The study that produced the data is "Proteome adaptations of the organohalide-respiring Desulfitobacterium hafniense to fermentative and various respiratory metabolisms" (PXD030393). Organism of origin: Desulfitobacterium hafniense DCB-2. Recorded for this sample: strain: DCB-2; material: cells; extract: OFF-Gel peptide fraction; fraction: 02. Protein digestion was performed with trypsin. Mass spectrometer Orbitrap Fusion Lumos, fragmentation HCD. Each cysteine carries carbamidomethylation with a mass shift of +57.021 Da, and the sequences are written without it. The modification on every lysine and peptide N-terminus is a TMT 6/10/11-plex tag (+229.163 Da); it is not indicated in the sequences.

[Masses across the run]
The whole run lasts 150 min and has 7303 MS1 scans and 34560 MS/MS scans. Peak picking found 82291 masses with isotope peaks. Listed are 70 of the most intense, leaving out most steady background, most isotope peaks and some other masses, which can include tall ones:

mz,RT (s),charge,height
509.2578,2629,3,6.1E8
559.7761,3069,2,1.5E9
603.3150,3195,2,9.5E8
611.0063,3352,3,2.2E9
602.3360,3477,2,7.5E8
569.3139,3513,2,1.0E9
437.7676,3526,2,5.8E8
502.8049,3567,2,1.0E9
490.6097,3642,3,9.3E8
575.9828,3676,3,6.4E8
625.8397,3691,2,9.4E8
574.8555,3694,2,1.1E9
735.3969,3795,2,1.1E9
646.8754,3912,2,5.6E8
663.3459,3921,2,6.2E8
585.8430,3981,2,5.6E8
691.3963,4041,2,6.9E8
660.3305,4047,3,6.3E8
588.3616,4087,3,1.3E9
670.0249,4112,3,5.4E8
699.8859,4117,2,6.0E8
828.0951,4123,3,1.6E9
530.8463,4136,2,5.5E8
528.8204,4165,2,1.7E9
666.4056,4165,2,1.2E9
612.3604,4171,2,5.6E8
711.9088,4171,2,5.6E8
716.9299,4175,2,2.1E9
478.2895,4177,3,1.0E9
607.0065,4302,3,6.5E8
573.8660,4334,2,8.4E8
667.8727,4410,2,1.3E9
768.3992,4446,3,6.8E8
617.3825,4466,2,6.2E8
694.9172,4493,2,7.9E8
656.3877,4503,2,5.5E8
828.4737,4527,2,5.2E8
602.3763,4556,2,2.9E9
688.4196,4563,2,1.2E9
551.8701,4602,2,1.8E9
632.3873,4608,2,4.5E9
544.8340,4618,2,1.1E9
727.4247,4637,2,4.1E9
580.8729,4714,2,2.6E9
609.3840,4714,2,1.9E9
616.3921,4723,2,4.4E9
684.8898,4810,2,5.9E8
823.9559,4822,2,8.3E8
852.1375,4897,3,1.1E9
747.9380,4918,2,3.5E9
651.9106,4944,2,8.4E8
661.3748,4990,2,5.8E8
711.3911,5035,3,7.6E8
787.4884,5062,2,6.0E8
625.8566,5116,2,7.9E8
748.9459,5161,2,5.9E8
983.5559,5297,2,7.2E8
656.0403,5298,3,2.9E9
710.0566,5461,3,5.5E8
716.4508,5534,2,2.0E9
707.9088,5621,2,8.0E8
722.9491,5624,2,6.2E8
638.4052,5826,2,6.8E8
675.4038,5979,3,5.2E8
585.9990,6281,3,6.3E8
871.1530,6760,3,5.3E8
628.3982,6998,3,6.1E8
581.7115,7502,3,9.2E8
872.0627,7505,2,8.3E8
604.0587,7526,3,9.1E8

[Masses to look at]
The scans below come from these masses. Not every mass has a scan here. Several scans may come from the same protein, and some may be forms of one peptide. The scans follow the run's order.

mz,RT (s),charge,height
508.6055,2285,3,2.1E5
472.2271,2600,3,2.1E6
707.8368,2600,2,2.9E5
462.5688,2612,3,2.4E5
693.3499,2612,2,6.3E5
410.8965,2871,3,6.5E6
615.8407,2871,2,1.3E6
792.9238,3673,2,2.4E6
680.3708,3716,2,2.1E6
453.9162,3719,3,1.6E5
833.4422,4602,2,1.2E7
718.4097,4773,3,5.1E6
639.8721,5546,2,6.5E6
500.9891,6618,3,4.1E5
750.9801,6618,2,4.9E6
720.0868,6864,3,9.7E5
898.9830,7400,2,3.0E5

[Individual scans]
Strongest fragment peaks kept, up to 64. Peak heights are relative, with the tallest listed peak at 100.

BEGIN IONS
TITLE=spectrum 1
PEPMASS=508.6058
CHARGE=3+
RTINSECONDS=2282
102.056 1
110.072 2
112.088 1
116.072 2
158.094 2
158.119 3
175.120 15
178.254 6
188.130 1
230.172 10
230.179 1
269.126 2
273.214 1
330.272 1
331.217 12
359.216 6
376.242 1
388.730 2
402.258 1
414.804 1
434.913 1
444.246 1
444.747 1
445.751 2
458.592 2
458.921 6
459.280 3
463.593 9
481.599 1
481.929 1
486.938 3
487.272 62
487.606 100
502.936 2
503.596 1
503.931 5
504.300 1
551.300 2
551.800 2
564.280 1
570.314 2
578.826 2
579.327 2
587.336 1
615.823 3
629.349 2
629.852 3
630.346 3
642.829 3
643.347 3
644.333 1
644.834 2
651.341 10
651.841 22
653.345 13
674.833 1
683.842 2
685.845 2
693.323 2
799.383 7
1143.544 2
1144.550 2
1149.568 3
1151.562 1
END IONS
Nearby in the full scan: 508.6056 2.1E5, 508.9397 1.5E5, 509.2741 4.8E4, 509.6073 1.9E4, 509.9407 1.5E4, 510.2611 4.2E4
What each peak is: y_1 +R at 175.120; y_3++ +KE at 331.217; y_4++ +D at 388.730; y_5++ +N at 445.751; b_1 +E at 359.216; b_2 +Q at 487.272; y_1-NH3 at 158.094; b_3-CH4SO at 570.314; b_5-CH4SO at 799.383; a_2 at 459.280; int NDK at 587.336; imm(E) at 102.056; imm(R-NH3) at 112.088; tag ion at 230.172
Peptide matches:
#1 EQM(ox)NDKER: 99%
Source protein: ATPase (Dhaf_4874, B8G0D2)

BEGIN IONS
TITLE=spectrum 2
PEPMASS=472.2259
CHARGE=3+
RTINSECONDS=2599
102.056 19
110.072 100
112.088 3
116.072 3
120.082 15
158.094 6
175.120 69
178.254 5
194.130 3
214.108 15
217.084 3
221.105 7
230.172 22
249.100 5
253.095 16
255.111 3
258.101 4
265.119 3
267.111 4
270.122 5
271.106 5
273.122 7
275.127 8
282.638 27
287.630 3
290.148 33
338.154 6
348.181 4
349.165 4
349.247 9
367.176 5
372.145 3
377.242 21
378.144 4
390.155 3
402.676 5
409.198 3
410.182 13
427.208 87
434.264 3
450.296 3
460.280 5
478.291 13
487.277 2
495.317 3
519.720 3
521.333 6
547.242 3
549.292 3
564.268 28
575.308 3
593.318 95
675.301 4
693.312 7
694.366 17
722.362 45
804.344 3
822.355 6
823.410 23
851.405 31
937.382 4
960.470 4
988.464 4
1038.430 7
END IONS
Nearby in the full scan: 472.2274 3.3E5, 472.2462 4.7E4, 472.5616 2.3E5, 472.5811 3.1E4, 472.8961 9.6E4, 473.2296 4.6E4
What each peak is: y_1 +R at 175.120; y_2 +D at 290.148; y_3 +H at 427.208; y_3++ at 214.108; y_4 +H at 564.268; y_4++ at 282.638; y_5 +E at 693.312; y_6 +E at 822.355; y_7 +D at 937.382; y_8 +T at 1038.430; y_8++ at 519.720; b_1 +F at 377.242; b_2 +T at 478.291; b_3 +D at 593.318; b_4 +E at 722.362; b_5 +E at 851.405; b_6 +H at 988.464; y_1-NH3 at 158.094; y_2-NH3 at 273.122; y_3-H2O at 409.198; y_3-NH3 at 410.182; y_4-NH3 at 547.242; y_5-H2O at 675.301; y_5-H2O++ at 338.154; y_6-H2O at 804.344; y_6-H2O++ at 402.676; b_2-H2O at 460.280; b_3-H2O at 575.308; a_1 at 349.247; a_2 at 450.296; a_4 at 694.366; a_5 at 823.410; a_6 at 960.470; int TD at 217.084; int EH-H2O at 249.100; int HD at 253.095; int EH at 267.111; int HH at 275.127; int HHD at 390.155; imm(E) at 102.056; imm(H) at 110.072; imm(R-NH3) at 112.088; imm(F) at 120.082; tag ion at 230.172
Peptide matches:
#1 FTDEEHHDR: 99%
Source protein: Cytochrome b561 bacterial/Ni-hydrogenase domain-containing protein (Dhaf_4395, B8FVJ8)

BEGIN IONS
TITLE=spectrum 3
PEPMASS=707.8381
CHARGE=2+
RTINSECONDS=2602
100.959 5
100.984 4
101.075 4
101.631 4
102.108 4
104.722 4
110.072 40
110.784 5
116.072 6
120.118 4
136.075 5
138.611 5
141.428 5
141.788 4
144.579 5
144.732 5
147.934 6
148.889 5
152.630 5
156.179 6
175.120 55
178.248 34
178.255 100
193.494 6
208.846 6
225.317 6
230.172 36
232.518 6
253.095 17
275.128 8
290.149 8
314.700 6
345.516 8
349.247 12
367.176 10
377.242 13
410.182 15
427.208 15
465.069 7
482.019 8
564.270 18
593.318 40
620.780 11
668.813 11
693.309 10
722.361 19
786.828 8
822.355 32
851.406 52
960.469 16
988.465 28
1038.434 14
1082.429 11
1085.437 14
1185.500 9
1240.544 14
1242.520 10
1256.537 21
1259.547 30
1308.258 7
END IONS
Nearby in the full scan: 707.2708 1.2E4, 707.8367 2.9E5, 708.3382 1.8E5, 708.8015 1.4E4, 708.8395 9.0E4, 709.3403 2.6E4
Same neutral mass as scan 2, at another charge and at about the same time. Recurring here: that scan's b_6, y_1, y_2, y_3, y_4, y_5, y_6 and y_8.
What each peak is: y_1 +R at 175.120; y_2 +D at 290.149; y_3 +H at 427.208; y_4 +H at 564.270; y_5 +E at 693.309; y_6 +E at 822.355; y_8 +TD at 1038.434; b_1 +F at 377.242; b_3 +TD at 593.318; b_4 +E at 722.361; b_5 +E at 851.406; b_6 +H at 988.465; b_8 +HD at 1240.544; b_8++ at 620.780; y_3-NH3 at 410.182; a_1 at 349.247; a_6 at 960.469; int HD at 253.095; int HH at 275.128; imm(H) at 110.072; tag ion at 230.172
Peptide matches:
#1 FTDEEHHDR: 99%
Source protein: Cytochrome b561 bacterial/Ni-hydrogenase domain-containing protein (Dhaf_4395, B8FVJ8)

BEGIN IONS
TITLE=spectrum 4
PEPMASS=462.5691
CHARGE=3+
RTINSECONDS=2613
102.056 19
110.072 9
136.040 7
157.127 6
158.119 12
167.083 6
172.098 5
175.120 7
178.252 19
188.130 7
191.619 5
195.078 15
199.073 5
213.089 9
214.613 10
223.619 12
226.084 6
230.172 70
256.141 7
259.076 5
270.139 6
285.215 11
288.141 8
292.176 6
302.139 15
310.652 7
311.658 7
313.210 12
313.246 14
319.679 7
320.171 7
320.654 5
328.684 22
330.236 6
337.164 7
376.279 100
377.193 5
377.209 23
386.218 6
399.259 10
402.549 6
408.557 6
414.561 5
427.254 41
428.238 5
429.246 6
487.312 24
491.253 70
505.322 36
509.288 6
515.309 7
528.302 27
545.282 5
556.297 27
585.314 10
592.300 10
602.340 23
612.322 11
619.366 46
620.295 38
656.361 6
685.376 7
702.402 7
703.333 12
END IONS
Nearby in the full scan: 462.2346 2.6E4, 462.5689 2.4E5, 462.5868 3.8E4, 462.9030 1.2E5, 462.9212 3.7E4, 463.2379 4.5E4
What each peak is: y_1 +K at 376.279; y_2 +E at 505.322; y_3 +N at 619.366; y_4+++ +M(ox) at 256.141; b_1 +M(ox) at 377.209; b_2 +N at 491.253; b_3 +E at 620.295; y_2-H2O at 487.312; y_3-NH3 at 602.340; y_4-CH4SO at 702.402; b_2-CH4SO at 427.254; b_3-CH4SO at 556.297; b_4-CH4SO at 703.333; a_3 at 592.300; imm(E) at 102.056; tag ion at 230.172
Peptide matches:
#1 M(ox)NEM(ox)NEK: 99%
Source protein: 2-alkenal reductase (Dhaf_1070, B8FZQ6)

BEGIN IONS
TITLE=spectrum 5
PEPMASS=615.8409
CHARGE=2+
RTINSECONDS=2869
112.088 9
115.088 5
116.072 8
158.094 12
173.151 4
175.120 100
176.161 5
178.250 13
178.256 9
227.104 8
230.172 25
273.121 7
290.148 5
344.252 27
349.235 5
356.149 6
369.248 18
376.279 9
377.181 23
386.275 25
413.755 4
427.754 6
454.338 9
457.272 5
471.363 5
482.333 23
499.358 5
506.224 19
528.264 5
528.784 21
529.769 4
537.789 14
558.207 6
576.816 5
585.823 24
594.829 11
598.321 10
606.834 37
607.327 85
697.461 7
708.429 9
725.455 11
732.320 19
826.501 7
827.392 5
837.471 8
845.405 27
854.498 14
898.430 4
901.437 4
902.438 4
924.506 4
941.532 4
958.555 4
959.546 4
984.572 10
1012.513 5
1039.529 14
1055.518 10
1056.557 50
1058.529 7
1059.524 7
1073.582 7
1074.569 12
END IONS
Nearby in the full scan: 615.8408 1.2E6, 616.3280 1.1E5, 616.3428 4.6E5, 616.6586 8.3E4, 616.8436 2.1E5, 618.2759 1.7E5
What each peak is: y_1 +R at 175.120; y_2 +D at 290.148; y_3 +S at 377.181; y_4 +E at 506.224; y_6 +PE at 732.320; y_7 +L at 845.405; b_1 +R at 386.275; b_2 +L at 499.358; b_4 +PE at 725.455; b_5 +E at 854.498; b_5++ at 427.754; b_6 +S at 941.532; b_7 +D at 1056.557; b_7++ at 528.784; y_1-NH3 at 158.094; y_2-NH3 at 273.121; y_7-H2O at 827.392; b_2-NH3 at 482.333; b_4-NH3 at 708.429; b_5-NH3 at 837.471; b_6-NH3 at 924.506; b_7-NH3 at 1039.529; a_2 at 471.363; a_4 at 697.461; a_5 at 826.501; prec-H2O++ at 606.834; prec-NH3++ at 607.327; int PE at 227.104; int PEE at 356.149; int PEESD at 558.207; imm(R-NH3) at 112.088; tag ion at 230.172
Peptide matches:
#1 RLPEESDR: 99%
Source protein: ATPase (Dhaf_4874, B8G0D2)

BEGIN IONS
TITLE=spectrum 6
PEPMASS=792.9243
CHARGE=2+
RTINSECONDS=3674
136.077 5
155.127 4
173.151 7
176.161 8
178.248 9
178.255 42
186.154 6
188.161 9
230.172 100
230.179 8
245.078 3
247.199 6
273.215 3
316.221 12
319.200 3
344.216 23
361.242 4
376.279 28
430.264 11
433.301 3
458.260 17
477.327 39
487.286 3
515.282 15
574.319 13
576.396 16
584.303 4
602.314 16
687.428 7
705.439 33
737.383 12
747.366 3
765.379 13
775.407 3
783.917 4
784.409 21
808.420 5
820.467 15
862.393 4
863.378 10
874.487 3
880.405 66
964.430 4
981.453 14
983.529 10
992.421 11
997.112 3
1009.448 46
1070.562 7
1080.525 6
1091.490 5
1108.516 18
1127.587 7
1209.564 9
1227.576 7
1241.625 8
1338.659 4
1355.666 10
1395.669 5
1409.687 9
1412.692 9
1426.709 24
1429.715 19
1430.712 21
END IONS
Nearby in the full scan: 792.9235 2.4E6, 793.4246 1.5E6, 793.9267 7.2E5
What each peak is: y_1 +K at 376.279; y_2 +T at 477.327; y_3 +V at 576.396; y_4 +E at 705.439; y_5 +D at 820.467; y_6 +Y at 983.529; y_7 +S at 1070.562; y_8 +G at 1127.587; y_9 +N at 1241.625; b_1 +N at 344.216; b_2 +N at 458.260; b_3 +G at 515.282; b_4 +S at 602.314; b_5 +Y at 765.379; b_6 +D at 880.405; b_7 +E at 1009.448; b_8 +V at 1108.516; b_9 +T at 1209.564; y_4-H2O at 687.428; b_4-H2O at 584.303; b_5-H2O at 747.366; b_6-H2O at 862.393; b_6-NH3 at 863.378; b_7-NH3 at 992.421; b_8-NH3 at 1091.490; a_1 at 316.221; a_2 at 430.264; a_3 at 487.286; a_4 at 574.319; a_5 at 737.383; a_7 at 981.453; a_8 at 1080.525; prec-H2O++ at 783.917; prec-NH3++ at 784.409; int DE at 245.078; imm(Y) at 136.077; tag ion at 230.172
Peptide matches:
#1 NNGSYDEVTK: 99%
Source protein: Iron-containing alcohol dehydrogenase (Dhaf_0588, B8FV08)

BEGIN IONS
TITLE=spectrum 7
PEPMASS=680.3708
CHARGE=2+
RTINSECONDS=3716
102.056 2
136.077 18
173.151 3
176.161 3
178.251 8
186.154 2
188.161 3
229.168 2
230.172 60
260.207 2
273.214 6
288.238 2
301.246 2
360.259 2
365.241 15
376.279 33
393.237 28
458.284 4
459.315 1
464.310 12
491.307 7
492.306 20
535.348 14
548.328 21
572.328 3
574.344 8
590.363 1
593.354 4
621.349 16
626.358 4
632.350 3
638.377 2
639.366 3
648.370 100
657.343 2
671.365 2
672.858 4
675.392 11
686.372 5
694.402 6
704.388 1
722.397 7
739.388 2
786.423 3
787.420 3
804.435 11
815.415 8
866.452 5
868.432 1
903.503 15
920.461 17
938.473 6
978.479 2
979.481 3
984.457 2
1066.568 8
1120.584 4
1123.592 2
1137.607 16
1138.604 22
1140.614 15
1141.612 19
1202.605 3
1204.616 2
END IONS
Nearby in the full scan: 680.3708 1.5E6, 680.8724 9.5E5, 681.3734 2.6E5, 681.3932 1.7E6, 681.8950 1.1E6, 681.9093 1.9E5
What each peak is: y_1 +K at 376.279; y_2 +D at 491.307; y_4 +TM(ox) at 739.388; y_5 +E at 868.432; b_1 +Y at 393.237; b_2 +V at 492.306; b_3 +E at 621.349; b_4 +T at 722.397; b_6 +M(ox)D at 984.457; y_3-CH4SO at 574.344; y_4-CH4SO at 675.392; y_5-CH4SO at 804.435; y_6-CH4SO at 903.503; b_4-H2O at 704.388; b_6-CH4SO at 920.461; a_1 at 365.241; a_2 at 464.310; a_3 at 593.354; a_4 at 694.402; prec-CH4SO++ at 648.370; prec-H2O++ at 671.365; imm(E) at 102.056; imm(Y) at 136.077; tag ion at 230.172
Peptide matches:
#1 YVETM(ox)DK: 99%
Source protein: Tripartite ATP-independent periplasmic transporter DctQ component (Dhaf_1242, B8G184)

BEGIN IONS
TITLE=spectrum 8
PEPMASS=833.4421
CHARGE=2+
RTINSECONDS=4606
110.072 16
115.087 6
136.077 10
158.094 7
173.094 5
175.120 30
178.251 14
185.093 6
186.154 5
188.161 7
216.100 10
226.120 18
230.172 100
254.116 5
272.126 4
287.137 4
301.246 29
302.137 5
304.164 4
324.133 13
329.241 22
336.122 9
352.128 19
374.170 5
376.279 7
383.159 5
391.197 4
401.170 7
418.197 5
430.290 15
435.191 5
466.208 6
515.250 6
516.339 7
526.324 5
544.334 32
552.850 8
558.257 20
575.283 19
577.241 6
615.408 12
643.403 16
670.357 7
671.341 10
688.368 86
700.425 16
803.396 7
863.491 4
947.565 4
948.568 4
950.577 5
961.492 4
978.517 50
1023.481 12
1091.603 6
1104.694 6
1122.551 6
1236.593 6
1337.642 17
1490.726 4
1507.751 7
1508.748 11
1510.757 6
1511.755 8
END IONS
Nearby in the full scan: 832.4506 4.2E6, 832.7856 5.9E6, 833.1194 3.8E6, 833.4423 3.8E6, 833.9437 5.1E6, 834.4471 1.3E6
What each peak is: y_1 +R at 175.120; y_2 +E at 304.164; y_3 +S at 391.197; y_5 +PS at 575.283; y_6 +L at 688.368; y_7 +D at 803.396; y_9 +GY at 1023.481; y_10 +V at 1122.551; y_11 +N at 1236.593; y_12 +T at 1337.642; b_1 +V at 329.241; b_2 +T at 430.290; b_3 +N at 544.334; b_4 +V at 643.403; b_5 +G at 700.425; b_6 +Y at 863.491; b_7 +D at 978.517; b_8 +L at 1091.603; y_1-NH3 at 158.094; y_2-NH3 at 287.137; y_3-NH3 at 374.170; y_5-NH3 at 558.257; y_6-H2O at 670.357; y_6-NH3 at 671.341; b_3-H2O at 526.324; b_7-NH3 at 961.492; a_1 at 301.246; a_3 at 516.339; a_4 at 615.408; int PS at 185.093; int TN at 216.100; int PSS-H2O at 254.116; int PSS at 272.126; int GYD at 336.122; int PSSE at 401.170; int VGYD at 435.191; imm(Y) at 136.077; tag ion at 230.172
Peptide matches:
#1 VTNVGYDLPSSER: 99%
Source protein: Hydrolase, TatD family (Dhaf_0068, B8FY32)

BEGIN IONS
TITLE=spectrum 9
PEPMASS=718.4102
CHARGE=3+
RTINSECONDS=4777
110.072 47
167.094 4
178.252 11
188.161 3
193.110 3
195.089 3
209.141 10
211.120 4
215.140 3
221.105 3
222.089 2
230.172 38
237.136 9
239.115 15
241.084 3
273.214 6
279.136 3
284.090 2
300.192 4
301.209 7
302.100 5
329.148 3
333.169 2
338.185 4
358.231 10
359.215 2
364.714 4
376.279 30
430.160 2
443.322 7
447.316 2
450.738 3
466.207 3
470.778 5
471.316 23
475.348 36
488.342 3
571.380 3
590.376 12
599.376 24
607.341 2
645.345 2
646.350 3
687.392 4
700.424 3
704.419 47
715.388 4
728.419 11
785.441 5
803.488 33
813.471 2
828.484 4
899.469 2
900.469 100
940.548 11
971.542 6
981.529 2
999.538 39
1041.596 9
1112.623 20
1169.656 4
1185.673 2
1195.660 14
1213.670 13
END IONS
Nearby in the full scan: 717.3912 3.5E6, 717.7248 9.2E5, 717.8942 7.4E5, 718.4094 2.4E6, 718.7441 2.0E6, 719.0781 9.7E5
What each peak is: y_1 +K at 376.279; y_2 +V at 475.348; y_3 +D at 590.376; y_4 +N at 704.419; y_5 +V at 803.488; y_6 +H at 940.548; y_6++ at 470.778; y_7 +T at 1041.596; b_1 +A at 301.209; b_2 +G at 358.231; b_3 +I at 471.316; b_4 +Q at 599.376; b_5 +E at 728.419; b_6 +G at 785.441; b_7 +D at 900.469; b_8 +V at 999.538; b_9 +I at 1112.623; b_10 +T at 1213.670; y_4-NH3 at 687.392; b_8-H2O at 981.529; b_10-H2O at 1195.660; a_1 at 273.214; a_3 at 443.322; a_4 at 571.380; a_5 at 700.424; a_8 at 971.542; a_10 at 1185.673; int HV-CO at 209.141; int TH-CO at 211.120; int IT at 215.140; int TH-H2O at 221.105; int HV at 237.136; int TH at 239.115; int EGD-H2O at 284.090; int EGD at 302.100; int VND at 329.148; int THV at 338.185; int QEGD at 430.160; int HVND at 466.207; imm(H) at 110.072; tag ion at 230.172
Peptide matches:
#1 AGIQEGDVITHVNDVK: 99%
Source protein: 2-alkenal reductase (Dhaf_1070, B8FZQ6)

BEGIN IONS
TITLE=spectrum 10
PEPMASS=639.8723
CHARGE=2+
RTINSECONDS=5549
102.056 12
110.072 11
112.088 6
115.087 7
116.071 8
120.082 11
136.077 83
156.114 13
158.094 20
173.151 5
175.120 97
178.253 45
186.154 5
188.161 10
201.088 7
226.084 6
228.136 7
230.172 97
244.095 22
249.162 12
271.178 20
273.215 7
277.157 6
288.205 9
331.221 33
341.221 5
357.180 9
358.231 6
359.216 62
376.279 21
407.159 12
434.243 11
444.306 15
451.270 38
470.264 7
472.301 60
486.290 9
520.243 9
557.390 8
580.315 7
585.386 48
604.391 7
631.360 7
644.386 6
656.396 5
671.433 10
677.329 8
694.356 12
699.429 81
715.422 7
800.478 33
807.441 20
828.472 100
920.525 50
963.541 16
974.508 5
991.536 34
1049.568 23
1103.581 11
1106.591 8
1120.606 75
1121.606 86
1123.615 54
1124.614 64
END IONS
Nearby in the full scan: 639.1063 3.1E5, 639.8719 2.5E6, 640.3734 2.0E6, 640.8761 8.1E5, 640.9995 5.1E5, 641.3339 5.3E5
What each peak is: y_1 +R at 175.120; y_2 +L at 288.205; y_3 +Y at 451.270; y_4 +E at 580.315; y_5 +N at 694.356; y_6 +L at 807.441; y_7 +L at 920.525; b_1 +E at 359.216; b_2 +L at 472.301; b_3 +L at 585.386; b_4 +N at 699.429; b_5 +E at 828.472; b_6 +Y at 991.536; y_1-NH3 at 158.094; y_2-NH3 at 271.178; y_3-NH3 at 434.243; y_5-NH3 at 677.329; b_6-NH3 at 974.508; a_1 at 331.221; a_2 at 444.306; a_3 at 557.390; a_4 at 671.433; a_5 at 800.478; a_6 at 963.541; prec-NH3++ at 631.360; int NE-H2O at 226.084; int LN at 228.136; int NE at 244.095; int YL-CO at 249.162; int YL at 277.157; int LLN at 341.221; int LNE at 357.180; int NEY at 407.159; int LLNE at 470.264; int LNEY at 520.243; imm(E) at 102.056; imm(R-NH3) at 112.088; imm(Y) at 136.077; tag ion at 230.172
Peptide matches:
#1 ELLNEYLR: 99%
Source protein: ATPase (Dhaf_4874, B8G0D2)

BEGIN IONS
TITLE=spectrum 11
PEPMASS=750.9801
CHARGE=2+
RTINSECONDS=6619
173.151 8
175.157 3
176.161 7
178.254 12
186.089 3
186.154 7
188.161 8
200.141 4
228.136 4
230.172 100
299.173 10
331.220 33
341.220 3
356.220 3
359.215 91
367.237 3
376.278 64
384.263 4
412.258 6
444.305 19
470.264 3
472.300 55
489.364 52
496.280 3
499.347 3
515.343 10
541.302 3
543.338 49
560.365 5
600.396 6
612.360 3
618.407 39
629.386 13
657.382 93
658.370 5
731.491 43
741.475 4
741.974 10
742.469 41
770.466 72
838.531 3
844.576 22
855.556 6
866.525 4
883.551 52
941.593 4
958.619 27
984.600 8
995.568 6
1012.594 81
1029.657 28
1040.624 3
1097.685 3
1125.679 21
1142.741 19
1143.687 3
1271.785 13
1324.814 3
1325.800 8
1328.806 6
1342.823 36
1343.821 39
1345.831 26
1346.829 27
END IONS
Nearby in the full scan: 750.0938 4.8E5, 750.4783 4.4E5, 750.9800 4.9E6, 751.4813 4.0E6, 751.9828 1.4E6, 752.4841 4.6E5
What each peak is: y_1 +K at 376.278; y_2 +I at 489.364; y_3 +E at 618.407; y_4 +L at 731.491; y_5 +L at 844.576; y_6 +N at 958.619; y_7 +A at 1029.657; y_8 +L at 1142.741; b_1 +E at 359.215; b_2 +L at 472.300; b_3 +A at 543.338; b_4 +N at 657.382; b_5 +L at 770.466; b_6 +L at 883.551; b_7 +E at 1012.594; b_8 +I at 1125.679; y_3-H2O at 600.396; y_6-NH3 at 941.593; b_6-NH3 at 866.525; b_7-NH3 at 995.568; a_1 at 331.220; a_2 at 444.305; a_3 at 515.343; a_4 at 629.386; a_6 at 855.556; a_7 at 984.600; a_8 at 1097.685; prec-H2O++ at 741.974; prec-NH3++ at 742.469; int AN at 186.089; int NL-CO at 200.141; int NL at 228.136; int LAN at 299.173; int NLL at 341.220; int LLE at 356.220; int LANL at 412.258; int NLLE at 470.264; tag ion at 230.172
Peptide matches:
#1 ELANLLEIK: 99%
Source protein: ATPase (Dhaf_4874, B8G0D2)

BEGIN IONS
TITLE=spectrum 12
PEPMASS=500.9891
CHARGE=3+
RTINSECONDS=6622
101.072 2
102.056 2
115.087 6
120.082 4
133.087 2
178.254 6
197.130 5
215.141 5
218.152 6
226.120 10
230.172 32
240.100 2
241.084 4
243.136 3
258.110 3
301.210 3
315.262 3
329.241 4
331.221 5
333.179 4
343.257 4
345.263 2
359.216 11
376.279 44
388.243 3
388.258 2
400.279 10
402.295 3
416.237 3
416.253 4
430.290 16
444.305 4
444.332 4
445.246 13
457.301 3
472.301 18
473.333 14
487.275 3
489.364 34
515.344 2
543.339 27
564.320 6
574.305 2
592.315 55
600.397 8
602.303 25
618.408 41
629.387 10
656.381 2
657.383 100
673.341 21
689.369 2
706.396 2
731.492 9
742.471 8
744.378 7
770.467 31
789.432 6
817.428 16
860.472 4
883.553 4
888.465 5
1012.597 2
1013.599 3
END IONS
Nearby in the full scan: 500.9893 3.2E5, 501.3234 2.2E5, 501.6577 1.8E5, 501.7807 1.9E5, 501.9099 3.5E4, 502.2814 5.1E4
The same neutral mass as scan 11, at another charge and at about the same time. Shared peaks include that scan's b_4, b_5, b_6, b_7, y_1, y_2, y_3 and y_4.
What each peak is: y_1 +K at 376.279; y_2 +I at 489.364; y_3 +E at 618.408; y_4 +L at 731.492; b_1 +E at 359.216; b_2 +L at 472.301; b_3 +A at 543.339; b_4 +N at 657.383; b_5 +L at 770.467; b_6 +L at 883.553; b_7 +E at 1012.597; y_3-H2O at 600.397; a_1 at 331.221; a_2 at 444.305; a_3 at 515.344; a_4 at 629.387; a_5 at 742.471; int LE-CO at 215.141; int LE at 243.136; imm(E) at 102.056; tag ion at 230.172; b_7 isotope at 1013.599
Peptide matches:
#1 ELANLLEIK: 99%
Source protein: ATPase (Dhaf_4874, B8G0D2)

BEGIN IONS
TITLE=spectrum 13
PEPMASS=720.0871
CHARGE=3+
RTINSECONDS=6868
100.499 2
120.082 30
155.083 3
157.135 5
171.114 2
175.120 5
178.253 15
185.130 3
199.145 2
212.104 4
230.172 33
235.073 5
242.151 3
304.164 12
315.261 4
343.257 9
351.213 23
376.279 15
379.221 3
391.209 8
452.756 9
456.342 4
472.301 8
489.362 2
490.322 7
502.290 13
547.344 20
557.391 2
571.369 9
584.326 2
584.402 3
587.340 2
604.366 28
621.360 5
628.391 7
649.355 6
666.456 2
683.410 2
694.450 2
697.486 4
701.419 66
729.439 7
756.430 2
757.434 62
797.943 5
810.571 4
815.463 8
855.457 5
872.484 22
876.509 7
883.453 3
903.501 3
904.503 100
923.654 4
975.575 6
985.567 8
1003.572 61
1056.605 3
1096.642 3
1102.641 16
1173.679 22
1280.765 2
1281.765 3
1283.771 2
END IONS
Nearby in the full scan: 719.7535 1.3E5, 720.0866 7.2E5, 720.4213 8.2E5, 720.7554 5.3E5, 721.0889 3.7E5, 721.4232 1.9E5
What each peak is: y_1 +K at 376.279; y_2 +N at 490.322; y_3 +G at 547.344; y_4 +G at 604.366; y_5 +P at 701.419; y_5++ at 351.213; y_6 +N at 815.463; y_7 +G at 872.484; y_8 +I at 985.567; y_9 +A at 1056.605; b_1 +I at 343.257; b_2 +E at 472.301; b_3 +V at 571.369; b_4 +G at 628.391; b_5 +E at 757.434; b_6 +F at 904.503; b_7 +V at 1003.572; b_8 +V at 1102.641; b_9 +A at 1173.679; y_4-NH3 at 587.340; y_7-NH3 at 855.457; a_1 at 315.261; a_5 at 729.439; a_6 at 876.509; a_7 at 975.575; int PG at 155.083; int AI-CO at 157.135; int VA at 171.114; int AI at 185.130; int VV at 199.145; int NP at 212.104; int AIG at 242.151; imm(F) at 120.082; tag ion at 230.172
Peptide matches:
#1 IEVGEFVVAIGNPGGNK: 99%
Source protein: 2-alkenal reductase (Dhaf_1070, B8FZQ6)

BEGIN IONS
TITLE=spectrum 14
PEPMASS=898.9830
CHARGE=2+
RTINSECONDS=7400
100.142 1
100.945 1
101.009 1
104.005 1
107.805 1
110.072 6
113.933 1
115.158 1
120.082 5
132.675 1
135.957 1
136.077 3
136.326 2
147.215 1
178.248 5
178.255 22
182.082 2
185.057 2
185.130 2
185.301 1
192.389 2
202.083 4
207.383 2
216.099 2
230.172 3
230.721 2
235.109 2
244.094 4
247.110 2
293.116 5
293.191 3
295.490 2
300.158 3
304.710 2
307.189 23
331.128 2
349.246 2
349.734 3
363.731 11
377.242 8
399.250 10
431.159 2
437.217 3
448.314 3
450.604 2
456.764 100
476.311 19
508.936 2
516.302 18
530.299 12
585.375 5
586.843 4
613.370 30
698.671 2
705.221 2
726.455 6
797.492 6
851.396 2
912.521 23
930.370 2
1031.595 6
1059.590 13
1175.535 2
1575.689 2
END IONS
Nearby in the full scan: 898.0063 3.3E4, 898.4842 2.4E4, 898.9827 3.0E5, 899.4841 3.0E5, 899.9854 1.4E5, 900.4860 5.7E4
What each peak is: y_1 +Y at 182.082; b_1 +F at 377.242; b_2 +V at 476.311; b_3 +H at 613.370; b_4 +L at 726.455; b_5 +A at 797.492; b_6 +D at 912.521; b_6++ at 456.764; b_7 +F at 1059.590; b_7++ at 530.299; b_8++ +L at 586.843; y_2-H2O at 293.116; a_1 at 349.246; a_2 at 448.314; a_3 at 585.375; a_7 at 1031.595; int LA at 185.130; int SN at 202.083; int NE-CO at 216.099; int NE at 244.094; int LAD at 300.158; int SNE at 331.128; int HLAD at 437.217; imm(H) at 110.072; imm(F) at 120.082; imm(Y) at 136.077; tag ion at 230.172
Peptide matches:
#1 FVHLADFLLSNEY: 98%
Source protein: ATPase (Dhaf_4874, B8G0D2)

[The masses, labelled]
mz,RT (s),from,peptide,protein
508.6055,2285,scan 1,EQM(ox)NDKER,ATPase (B8G0D2)
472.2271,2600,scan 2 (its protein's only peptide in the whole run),FTDEEHHDR,Cytochrome b561 bacterial/Ni-hydrogenase domain-containing protein (B8FVJ8) (rests on one peptide)
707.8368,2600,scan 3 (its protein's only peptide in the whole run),FTDEEHHDR,Cytochrome b561 bacterial/Ni-hydrogenase domain-containing protein (B8FVJ8) (rests on one peptide)
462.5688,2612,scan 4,M(ox)NEM(ox)NEK,2-alkenal reductase (B8FZQ6)
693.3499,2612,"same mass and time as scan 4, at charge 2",M(ox)NEM(ox)NEK,2-alkenal reductase (B8FZQ6)
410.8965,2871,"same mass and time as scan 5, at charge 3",RLPEESDR,ATPase (B8G0D2)
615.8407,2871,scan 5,RLPEESDR,ATPase (B8G0D2)
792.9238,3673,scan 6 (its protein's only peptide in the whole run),NNGSYDEVTK,Iron-containing alcohol dehydrogenase (B8FV08) (rests on one peptide)
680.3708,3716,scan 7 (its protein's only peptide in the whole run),YVETM(ox)DK,Tripartite ATP-independent periplasmic transporter DctQ component (B8G184) (rests on one peptide)
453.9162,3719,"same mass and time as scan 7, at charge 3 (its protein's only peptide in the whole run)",YVETM(ox)DK,Tripartite ATP-independent periplasmic transporter DctQ component (B8G184) (rests on one peptide)
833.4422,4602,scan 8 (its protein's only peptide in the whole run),VTNVGYDLPSSER,"Hydrolase, TatD family (B8FY32) (rests on one peptide)"
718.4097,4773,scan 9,AGIQEGDVITHVNDVK,2-alkenal reductase (B8FZQ6)
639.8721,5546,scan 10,ELLNEYLR,ATPase (B8G0D2)
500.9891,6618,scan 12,ELANLLEIK,ATPase (B8G0D2)
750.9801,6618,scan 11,ELANLLEIK,ATPase (B8G0D2)
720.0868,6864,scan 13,IEVGEFVVAIGNPGGNK,2-alkenal reductase (B8FZQ6)
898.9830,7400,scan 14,FVHLADFLLSNEY,ATPase (B8G0D2)

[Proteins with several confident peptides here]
- Scans 1, 5, 10, 11, 12 and 14: 5 peptides of ATPase (Dhaf_4874, B8G0D2). These scans cover residues 77-84, 161-168, 348-364 and 387-399 of its 399 residues.
- Scans 4, 9 and 13: 3 peptides of 2-alkenal reductase (Dhaf_1070, B8FZQ6). These scans cover residues 1-7, 191-207 and 336-351 of its 393 residues.